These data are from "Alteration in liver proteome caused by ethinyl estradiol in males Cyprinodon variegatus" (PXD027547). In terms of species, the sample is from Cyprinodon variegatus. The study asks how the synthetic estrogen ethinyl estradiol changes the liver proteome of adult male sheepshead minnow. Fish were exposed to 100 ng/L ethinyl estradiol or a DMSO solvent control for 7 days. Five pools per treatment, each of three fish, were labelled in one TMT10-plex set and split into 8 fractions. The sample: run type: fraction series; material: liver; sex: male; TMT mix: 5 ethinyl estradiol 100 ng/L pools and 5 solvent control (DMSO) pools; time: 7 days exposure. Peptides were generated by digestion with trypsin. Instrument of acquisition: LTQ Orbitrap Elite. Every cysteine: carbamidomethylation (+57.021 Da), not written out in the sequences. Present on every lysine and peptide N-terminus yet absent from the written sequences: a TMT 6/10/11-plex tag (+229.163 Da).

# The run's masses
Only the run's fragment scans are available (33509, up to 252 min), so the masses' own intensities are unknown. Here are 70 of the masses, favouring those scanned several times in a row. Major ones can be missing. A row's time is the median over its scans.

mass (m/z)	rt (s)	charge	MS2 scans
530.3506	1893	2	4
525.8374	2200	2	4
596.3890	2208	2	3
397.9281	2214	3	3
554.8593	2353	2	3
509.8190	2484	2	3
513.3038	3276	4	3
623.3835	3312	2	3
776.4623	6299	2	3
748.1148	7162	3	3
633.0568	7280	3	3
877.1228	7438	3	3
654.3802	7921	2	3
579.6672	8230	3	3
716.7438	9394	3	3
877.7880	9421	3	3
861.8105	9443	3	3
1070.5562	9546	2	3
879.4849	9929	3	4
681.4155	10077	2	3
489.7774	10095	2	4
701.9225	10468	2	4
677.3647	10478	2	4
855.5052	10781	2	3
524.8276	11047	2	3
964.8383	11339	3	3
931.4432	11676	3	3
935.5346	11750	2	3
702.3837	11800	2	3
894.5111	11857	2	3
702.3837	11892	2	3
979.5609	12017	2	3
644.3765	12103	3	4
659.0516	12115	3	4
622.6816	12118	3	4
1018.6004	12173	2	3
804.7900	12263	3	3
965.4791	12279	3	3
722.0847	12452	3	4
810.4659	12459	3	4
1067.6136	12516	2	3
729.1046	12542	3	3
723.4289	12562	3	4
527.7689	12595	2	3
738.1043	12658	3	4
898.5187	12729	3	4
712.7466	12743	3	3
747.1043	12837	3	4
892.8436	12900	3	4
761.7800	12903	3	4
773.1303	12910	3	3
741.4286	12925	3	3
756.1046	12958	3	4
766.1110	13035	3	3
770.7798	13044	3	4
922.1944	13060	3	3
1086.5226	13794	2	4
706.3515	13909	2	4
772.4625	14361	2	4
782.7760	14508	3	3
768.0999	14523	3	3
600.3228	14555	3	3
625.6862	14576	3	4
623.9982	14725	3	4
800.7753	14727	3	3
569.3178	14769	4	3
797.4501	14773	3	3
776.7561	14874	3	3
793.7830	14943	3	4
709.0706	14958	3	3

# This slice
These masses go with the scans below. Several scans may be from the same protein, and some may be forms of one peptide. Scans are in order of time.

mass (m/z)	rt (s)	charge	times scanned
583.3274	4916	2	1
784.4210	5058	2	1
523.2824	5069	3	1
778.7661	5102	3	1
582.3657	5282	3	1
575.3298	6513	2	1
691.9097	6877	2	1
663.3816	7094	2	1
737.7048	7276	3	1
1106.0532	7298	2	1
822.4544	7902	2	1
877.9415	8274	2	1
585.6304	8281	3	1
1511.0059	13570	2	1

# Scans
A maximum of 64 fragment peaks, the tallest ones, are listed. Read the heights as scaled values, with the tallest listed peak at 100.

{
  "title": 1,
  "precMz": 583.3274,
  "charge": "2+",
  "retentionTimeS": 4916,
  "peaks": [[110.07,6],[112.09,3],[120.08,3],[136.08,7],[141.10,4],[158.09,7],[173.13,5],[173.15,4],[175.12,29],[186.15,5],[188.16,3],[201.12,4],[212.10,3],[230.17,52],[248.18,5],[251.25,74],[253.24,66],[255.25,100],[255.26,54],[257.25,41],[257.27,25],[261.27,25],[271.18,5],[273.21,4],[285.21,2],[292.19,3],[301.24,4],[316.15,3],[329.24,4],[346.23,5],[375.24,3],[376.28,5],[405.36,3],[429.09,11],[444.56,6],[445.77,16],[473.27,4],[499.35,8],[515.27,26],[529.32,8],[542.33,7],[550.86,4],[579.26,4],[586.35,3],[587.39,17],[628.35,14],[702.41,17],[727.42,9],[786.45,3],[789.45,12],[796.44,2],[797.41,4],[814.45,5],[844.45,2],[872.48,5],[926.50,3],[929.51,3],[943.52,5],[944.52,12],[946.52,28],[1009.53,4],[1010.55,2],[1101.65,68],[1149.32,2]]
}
First choice: M(ox)SDIVSLR, probability 90%
Assigned peaks:
ion	m/z
imm(R-NH3)	112.09
y1-NH3	158.09
y1	175.12
intact tag	230.17
y2-NH3	271.18
y3	375.24
b3-CH4SO	515.27
b3	579.26
y5	587.39
b4-CH4SO	628.35
y6	702.41
b5-CH4SO	727.42
y7	789.45
b6-CH4SO	814.45

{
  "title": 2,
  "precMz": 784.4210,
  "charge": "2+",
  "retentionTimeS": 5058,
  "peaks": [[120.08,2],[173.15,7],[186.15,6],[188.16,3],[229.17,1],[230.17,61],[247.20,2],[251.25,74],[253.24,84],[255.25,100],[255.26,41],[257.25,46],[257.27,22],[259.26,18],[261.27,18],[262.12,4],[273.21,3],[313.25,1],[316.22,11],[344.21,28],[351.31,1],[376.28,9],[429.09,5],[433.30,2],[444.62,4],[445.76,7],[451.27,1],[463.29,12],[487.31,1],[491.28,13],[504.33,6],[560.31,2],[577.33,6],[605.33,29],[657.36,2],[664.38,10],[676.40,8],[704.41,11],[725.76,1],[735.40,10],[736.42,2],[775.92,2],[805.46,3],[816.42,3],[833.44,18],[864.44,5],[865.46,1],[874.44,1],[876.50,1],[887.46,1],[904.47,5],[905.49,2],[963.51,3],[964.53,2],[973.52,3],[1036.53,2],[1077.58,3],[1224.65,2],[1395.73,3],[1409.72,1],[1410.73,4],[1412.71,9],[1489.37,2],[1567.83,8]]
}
First choice: NFNVEACQK, probability 99%
Assigned peaks:
ion	m/z
imm(F)	120.08
intact tag	230.17
a1	316.22
b1	344.21
y1	376.28
a2	463.29
b2	491.28
y2	504.33
a3	577.33
b3	605.33
y4	735.40
b5	833.44
y5	864.44
b6	904.47
y6	963.51
parent	1567.83

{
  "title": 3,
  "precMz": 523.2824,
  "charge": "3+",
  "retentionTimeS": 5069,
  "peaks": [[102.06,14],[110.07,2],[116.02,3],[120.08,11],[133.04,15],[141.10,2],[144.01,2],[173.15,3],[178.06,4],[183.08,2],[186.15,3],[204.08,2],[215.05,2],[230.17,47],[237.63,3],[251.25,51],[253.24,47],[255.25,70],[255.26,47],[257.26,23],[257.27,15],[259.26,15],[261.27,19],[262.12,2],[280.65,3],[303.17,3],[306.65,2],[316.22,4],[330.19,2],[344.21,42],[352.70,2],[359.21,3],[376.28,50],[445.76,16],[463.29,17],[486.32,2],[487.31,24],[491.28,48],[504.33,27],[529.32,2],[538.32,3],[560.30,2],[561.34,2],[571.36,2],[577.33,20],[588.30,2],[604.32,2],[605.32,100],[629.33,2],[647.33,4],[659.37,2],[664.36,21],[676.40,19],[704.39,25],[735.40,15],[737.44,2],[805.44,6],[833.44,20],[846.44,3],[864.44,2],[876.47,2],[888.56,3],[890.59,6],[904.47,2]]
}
Same neutral mass as scan 2, at another charge and at about the same time. Recurring here: that scan's b2, b3, b5, b6, y1, y2, y4 and y5.
First choice: NFNVEACQK, probability 99%
Assigned peaks:
ion	m/z
imm(E)	102.06
imm(F)	120.08
imm(C(cam))	133.04
intact tag	230.17
internal-FN	262.12
a1	316.22
b1	344.21
y1	376.28
a2	463.29
y2-H2O	486.32
y2-NH3	487.31
b2	491.28
y2	504.33
a3	577.33
b3-NH3	588.30
b3	605.32
y3-NH3	647.33
y3	664.36
a4	676.40
b4	704.39
y4	735.40
a5	805.44
b5	833.44
y5-H2O	846.44
y5	864.44
a6	876.47
b6	904.47

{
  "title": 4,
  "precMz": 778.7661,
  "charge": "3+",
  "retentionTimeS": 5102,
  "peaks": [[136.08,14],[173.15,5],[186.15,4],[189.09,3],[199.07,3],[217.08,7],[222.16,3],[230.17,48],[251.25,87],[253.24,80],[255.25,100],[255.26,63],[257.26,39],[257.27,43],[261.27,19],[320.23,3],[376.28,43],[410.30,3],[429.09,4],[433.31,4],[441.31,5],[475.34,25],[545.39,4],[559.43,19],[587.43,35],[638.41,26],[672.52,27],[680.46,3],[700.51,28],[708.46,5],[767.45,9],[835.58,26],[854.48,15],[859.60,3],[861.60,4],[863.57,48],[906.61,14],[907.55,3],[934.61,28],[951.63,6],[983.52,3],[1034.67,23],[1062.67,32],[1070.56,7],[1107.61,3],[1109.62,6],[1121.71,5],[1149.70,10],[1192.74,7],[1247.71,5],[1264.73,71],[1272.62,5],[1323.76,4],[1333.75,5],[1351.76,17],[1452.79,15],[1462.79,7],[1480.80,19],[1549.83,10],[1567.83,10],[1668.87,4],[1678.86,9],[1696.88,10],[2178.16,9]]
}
First choice: KIYAQSDSESEYVK, probability 99%
Assigned peaks:
ion	m/z
imm(Y)	136.08
internal-SE-CO	189.09
internal-SE-H2O	199.07
internal-SE	217.08
intact tag	230.17
y1	376.28
y2	475.34
a1	559.43
b1	587.43
y3	638.41
a2	672.52
b2	700.51
y4	767.45
a3	835.58
y5	854.48
b3	863.57
a4	906.61
b4	934.61
y6	983.52
a5	1034.67
b5	1062.67
y7	1070.56
a6	1121.71
b6	1149.70
b7-NH3	1247.71
b7	1264.73
y9	1272.62
a8	1323.76
b8-H2O	1333.75
b8	1351.76
b9-H2O	1462.79
b9	1480.80
b10-H2O	1549.83
b10	1567.83
a11	1668.87
b11-H2O	1678.86
b11	1696.88

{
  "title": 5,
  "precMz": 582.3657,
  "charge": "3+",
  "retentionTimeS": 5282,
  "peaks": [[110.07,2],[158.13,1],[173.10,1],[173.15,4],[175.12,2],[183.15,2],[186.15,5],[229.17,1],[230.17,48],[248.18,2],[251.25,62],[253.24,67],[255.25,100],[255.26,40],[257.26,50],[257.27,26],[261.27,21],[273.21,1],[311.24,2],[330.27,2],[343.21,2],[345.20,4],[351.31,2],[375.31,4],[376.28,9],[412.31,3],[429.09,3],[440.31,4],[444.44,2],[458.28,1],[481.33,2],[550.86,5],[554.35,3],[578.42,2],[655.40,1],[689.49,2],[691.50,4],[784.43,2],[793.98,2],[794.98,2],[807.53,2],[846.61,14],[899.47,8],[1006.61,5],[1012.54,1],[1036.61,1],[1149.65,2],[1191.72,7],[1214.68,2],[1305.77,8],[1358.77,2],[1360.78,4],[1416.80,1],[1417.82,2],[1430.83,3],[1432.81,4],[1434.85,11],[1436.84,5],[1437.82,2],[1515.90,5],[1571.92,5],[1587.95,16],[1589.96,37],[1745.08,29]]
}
First choice: PINTEDLKK, probability 90%
Assigned peaks:
ion	m/z
intact tag	230.17
y1	376.28
a2	412.31
b2	440.31
y4++	481.33
b3	554.35
b4	655.40
b5	784.43
y3	846.61
b6	899.47
b7	1012.54
y6	1191.72
y7	1305.77
parent	1745.08

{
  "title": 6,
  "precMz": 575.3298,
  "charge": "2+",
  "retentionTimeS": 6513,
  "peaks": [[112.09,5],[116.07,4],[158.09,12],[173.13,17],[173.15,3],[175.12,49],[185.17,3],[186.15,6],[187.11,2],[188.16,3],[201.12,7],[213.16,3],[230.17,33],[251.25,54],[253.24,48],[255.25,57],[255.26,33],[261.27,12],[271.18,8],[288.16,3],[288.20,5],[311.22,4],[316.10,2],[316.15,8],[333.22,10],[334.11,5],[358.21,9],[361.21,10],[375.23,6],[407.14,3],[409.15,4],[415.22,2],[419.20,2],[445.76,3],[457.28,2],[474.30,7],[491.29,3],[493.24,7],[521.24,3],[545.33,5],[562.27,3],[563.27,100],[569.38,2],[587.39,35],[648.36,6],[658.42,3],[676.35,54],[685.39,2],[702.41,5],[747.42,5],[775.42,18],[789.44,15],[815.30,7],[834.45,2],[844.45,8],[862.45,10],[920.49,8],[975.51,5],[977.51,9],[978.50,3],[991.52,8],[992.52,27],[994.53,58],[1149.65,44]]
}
Compared with scan 1, the neutral mass is about 16.00 Da lighter. Shared peaks include that scan's y1, y3, y5, y6 and y7. Moved by the same mass: that scan's b3 to 563.27.
First choice: MSDIVSLR, probability 99%
Assigned peaks:
ion	m/z
imm(R-NH3)	112.09
y1-NH3	158.09
internal-SL-CO	173.13
y1	175.12
internal-IV-CO	185.17
internal-VS	187.11
internal-SL	201.12
internal-IV	213.16
intact tag	230.17
y2-NH3	271.18
y2	288.20
internal-SDI	316.15
a1	333.22
y3-NH3	358.21
b1	361.21
y3	375.23
internal-SDIV	415.22
y4-NH3	457.28
y4	474.30
b3	563.27
y5-H2O	569.38
y5	587.39
a4	648.36
b4	676.35
y6-NH3	685.39
y6	702.41
a5	747.42
b5	775.42
y7	789.44
a6	834.45
b6-H2O	844.45
b6	862.45
parent	1149.65

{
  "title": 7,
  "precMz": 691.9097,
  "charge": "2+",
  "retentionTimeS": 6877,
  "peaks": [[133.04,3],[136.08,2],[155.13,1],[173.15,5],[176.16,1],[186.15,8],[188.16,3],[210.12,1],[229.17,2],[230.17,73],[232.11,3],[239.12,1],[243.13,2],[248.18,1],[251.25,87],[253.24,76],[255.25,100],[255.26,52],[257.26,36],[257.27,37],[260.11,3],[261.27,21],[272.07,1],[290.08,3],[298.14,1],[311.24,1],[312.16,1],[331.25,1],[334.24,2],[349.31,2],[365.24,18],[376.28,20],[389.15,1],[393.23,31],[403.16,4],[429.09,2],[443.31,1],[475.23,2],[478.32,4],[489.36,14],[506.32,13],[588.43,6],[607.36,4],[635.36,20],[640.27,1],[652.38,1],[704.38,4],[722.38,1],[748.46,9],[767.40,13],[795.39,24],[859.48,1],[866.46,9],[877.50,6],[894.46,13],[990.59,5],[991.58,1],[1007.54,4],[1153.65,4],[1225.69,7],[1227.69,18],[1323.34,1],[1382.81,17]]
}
First choice: YLECVIK, probability 99%
Assigned peaks:
ion	m/z
imm(C(cam))	133.04
imm(Y)	136.08
intact tag	230.17
a1	365.24
y1	376.28
internal-ECV	389.15
b1	393.23
internal-LEC	403.16
a2	478.32
y2	489.36
b2	506.32
y3	588.43
a3	607.36
b3	635.36
y4	748.46
a4	767.40
b4	795.39
a5	866.46
y5	877.50
b5	894.46
y6	990.59
b6	1007.54
parent	1382.81

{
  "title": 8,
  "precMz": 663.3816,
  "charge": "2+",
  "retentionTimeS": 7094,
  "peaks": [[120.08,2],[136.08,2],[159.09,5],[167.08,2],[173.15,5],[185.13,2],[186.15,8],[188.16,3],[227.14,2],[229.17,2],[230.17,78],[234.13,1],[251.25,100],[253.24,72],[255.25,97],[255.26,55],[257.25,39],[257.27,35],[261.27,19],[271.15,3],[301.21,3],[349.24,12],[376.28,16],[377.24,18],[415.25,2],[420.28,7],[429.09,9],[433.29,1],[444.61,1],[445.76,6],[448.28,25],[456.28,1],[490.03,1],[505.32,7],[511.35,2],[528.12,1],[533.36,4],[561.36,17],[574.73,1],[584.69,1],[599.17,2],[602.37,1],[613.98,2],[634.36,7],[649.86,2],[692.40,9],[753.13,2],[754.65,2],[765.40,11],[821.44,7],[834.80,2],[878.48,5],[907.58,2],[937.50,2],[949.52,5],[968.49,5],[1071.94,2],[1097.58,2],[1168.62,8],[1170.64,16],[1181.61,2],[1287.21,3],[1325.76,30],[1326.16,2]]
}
First choice: FALMEEK, probability 99%
Assigned peaks:
ion	m/z
imm(F)	120.08
intact tag	230.17
a1	349.24
y1	376.28
b1	377.24
a2	420.28
b2	448.28
y2	505.32
a3	533.36
b3	561.36
y3	634.36
b4	692.40
y4	765.40
b5	821.44
y5	878.48
y6	949.52
parent	1325.76

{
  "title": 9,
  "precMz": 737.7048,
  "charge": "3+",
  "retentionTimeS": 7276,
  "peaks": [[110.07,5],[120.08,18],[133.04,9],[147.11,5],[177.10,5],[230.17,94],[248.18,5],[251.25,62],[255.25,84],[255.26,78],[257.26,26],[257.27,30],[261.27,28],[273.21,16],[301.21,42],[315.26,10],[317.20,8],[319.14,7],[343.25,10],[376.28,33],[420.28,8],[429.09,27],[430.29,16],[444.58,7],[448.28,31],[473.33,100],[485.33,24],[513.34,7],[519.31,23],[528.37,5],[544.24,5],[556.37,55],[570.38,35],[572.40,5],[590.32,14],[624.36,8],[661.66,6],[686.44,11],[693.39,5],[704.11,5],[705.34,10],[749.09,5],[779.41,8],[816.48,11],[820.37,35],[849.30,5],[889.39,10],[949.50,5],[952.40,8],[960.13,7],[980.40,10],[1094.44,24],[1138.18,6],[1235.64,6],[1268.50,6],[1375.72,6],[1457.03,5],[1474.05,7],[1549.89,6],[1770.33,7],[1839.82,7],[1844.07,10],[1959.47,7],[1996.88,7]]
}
First choice: SLCDDCNINGFNVPK, probability 99%
Assigned peaks:
ion	m/z
imm(F)	120.08
imm(C(cam))	133.04
intact tag	230.17
b1	317.20
internal-NGF	319.14
y1	376.28
b2	430.29
y2	473.33
y3	572.40
b3	590.32
y4	686.44
b4	705.34
y5-NH3	816.48
b5	820.37
a6	952.40
b6	980.40
b7	1094.44

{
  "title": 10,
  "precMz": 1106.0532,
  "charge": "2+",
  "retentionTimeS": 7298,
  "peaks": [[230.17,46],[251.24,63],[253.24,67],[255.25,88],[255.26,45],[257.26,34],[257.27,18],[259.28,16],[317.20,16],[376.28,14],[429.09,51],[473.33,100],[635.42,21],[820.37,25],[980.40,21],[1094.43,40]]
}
Same neutral mass as scan 9, in a different charge state and at about the same time. Recurring here: that scan's b1, b5, b6, b7, y1 and y2.
First choice: SLCDDCNINGFNVPK, probability 90%
Assigned peaks:
ion	m/z
intact tag	230.17
b1	317.20
y1	376.28
y2	473.33
b5	820.37
b6	980.40
b7	1094.43

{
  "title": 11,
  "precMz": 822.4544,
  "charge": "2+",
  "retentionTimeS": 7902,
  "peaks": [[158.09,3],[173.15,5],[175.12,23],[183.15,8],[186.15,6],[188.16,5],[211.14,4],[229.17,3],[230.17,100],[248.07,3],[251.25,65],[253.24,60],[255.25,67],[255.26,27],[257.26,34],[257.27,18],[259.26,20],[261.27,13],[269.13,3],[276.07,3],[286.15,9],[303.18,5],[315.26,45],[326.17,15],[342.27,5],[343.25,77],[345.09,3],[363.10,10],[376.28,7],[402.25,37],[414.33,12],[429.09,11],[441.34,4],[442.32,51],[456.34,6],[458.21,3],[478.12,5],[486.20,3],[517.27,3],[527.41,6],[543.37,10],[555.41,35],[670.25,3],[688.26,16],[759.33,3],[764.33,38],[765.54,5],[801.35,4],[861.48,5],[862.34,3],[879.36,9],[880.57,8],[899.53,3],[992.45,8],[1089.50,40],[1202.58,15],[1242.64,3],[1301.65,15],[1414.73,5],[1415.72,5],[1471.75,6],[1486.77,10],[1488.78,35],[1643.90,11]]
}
First choice: LVLPLDCSDVQR, probability 99%
Assigned peaks:
ion	m/z
y1-NH3	158.09
y1	175.12
internal-LP-CO	183.15
internal-LP	211.14
intact tag	230.17
internal-CS	248.07
internal-DC	276.07
y2-NH3	286.15
y2	303.18
a1	315.26
internal-PLD	326.17
b1	343.25
internal-DCS-H2O	345.09
internal-DCS	363.10
y3	402.25
a2	414.33
b2	442.32
internal-DCSD	478.12
internal-PLDC	486.20
y4	517.27
a3	527.41
b3	555.41
internal-PLDCSD	688.26
y6	764.33
b5	765.54
y7-NH3	862.34
y7	879.36
b6	880.57
y8	992.45
y9	1089.50
y10	1202.58
y11	1301.65
parent	1643.90

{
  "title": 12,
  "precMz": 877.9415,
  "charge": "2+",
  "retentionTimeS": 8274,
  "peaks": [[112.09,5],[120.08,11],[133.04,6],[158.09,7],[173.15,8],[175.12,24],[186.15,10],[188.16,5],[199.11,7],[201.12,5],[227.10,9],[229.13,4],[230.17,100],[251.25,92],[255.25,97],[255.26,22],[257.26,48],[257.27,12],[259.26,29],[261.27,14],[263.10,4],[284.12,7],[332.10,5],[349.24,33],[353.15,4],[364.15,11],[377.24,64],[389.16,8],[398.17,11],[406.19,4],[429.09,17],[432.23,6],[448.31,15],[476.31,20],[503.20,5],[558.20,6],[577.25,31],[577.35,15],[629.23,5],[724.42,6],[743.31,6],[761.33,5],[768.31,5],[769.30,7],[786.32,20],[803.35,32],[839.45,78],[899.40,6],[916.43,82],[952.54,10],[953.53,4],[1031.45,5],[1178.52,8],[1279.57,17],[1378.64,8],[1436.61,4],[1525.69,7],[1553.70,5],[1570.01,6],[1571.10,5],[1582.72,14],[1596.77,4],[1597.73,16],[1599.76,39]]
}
First choice: FVTFDLPEGNCAR, probability 99%
Assigned peaks:
ion	m/z
imm(R-NH3)	112.09
imm(F)	120.08
imm(C(cam))	133.04
y1-NH3	158.09
y1	175.12
internal-PE-CO	199.11
internal-VT	201.12
internal-PE	227.10
y2-NH3	229.13
intact tag	230.17
internal-FD	263.10
internal-PEG	284.12
internal-GNC	332.10
a1	349.24
internal-TFD	364.15
b1	377.24
y3-NH3	389.16
internal-PEGN	398.17
y3	406.19
a2	448.31
b2	476.31
y4-NH3	503.20
internal-PEGNC	558.20
y5	577.25
b3	577.35
internal-PEGNCA	629.23
b4	724.42
y7-NH3	786.32
y7	803.35
b5	839.45
y8-NH3	899.40
y8	916.43
b6	952.54
y10	1178.52
y11	1279.57
y12	1378.64

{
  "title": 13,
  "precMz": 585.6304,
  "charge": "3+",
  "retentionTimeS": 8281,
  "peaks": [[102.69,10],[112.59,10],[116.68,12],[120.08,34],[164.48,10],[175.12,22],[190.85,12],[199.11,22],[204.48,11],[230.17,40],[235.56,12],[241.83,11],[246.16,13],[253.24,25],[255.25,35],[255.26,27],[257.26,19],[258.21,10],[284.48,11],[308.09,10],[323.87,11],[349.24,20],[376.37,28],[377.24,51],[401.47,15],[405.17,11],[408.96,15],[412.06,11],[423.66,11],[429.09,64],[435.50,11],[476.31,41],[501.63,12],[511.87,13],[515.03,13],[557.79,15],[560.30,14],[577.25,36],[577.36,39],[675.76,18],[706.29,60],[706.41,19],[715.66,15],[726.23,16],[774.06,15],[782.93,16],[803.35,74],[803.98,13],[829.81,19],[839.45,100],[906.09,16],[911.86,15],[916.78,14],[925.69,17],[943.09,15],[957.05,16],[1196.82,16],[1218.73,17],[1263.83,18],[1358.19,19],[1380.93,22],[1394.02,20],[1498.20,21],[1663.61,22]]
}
Same neutral mass as scan 12, in a different charge state and at about the same time. The peaks in common include that scan's b1, b2, b3, b5, y1, y5 and y7.
First choice: FVTFDLPEGNCAR, probability 99%
Assigned peaks:
ion	m/z
imm(F)	120.08
y1	175.12
intact tag	230.17
y2	246.16
a1	349.24
b1	377.24
b2	476.31
y5	577.25
b3	577.36
y6	706.29
b4-H2O	706.41
y7	803.35
b5	839.45

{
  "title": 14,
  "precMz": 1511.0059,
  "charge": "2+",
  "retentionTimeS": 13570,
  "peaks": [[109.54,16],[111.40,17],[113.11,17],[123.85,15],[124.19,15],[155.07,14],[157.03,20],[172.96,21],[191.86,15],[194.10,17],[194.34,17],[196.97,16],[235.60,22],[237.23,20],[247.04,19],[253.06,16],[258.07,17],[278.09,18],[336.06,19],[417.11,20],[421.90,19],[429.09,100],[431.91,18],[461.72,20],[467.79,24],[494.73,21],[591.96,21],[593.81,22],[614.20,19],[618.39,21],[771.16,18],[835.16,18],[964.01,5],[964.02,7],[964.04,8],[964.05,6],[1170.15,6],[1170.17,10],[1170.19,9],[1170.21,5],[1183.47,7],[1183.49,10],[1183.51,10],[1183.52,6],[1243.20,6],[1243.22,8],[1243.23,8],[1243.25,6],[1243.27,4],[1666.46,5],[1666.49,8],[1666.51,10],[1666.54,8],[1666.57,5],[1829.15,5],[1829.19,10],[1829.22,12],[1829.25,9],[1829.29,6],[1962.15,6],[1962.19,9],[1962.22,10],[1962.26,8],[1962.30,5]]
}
First choice: no reliable match

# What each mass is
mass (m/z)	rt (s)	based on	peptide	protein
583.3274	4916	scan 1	M(ox)SDIVSLR	Cytochrome P450 4V2 (A0A3Q2E6G6)
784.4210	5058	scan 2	NFNVEACQK	Cytochrome P450 4V2 (A0A3Q2E6G6)
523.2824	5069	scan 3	NFNVEACQK	Cytochrome P450 4V2 (A0A3Q2E6G6)
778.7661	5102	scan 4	KIYAQSDSESEYVK	Cytochrome P450 4V2 (A0A3Q2E6G6)
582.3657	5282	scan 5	PINTEDLKK	Cytochrome P450 4V2 (A0A3Q2E6G6)
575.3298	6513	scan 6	MSDIVSLR	Cytochrome P450 4V2 (A0A3Q2E6G6)
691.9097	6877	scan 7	YLECVIK	Cytochrome P450 4V2 (A0A3Q2E6G6)
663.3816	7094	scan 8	FALMEEK	Cytochrome P450 4V2 (A0A3Q2E6G6)
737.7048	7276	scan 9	SLCDDCNINGFNVPK	Cytochrome P450 4V2 (A0A3Q2E6G6)
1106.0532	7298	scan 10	SLCDDCNINGFNVPK	Cytochrome P450 4V2 (A0A3Q2E6G6)
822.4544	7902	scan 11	LVLPLDCSDVQR	Microfibril associated protein 4 (A0A3Q2CUR8)
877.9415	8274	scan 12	FVTFDLPEGNCAR	Microfibril associated protein 4 (A0A3Q2CUR8)
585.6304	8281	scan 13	FVTFDLPEGNCAR	Microfibril associated protein 4 (A0A3Q2CUR8)
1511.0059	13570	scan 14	not assigned	-

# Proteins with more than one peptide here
- Scans 1, 2, 3, 4, 5, 6, 7, 8, 9 and 10: 7 peptides of Cytochrome P450 4V2 (A0A3Q2E6G6). These scans cover residues 201-214, 219-226, 358-366, 369-375, 390-404, 461-467 and 476-484 of its 514 residues.
- Scans 11, 12 and 13: 2 peptides of Microfibril associated protein 4 (A0A3Q2CUR8). These scans cover residues 7-18 and 153-165 of its 221 residues.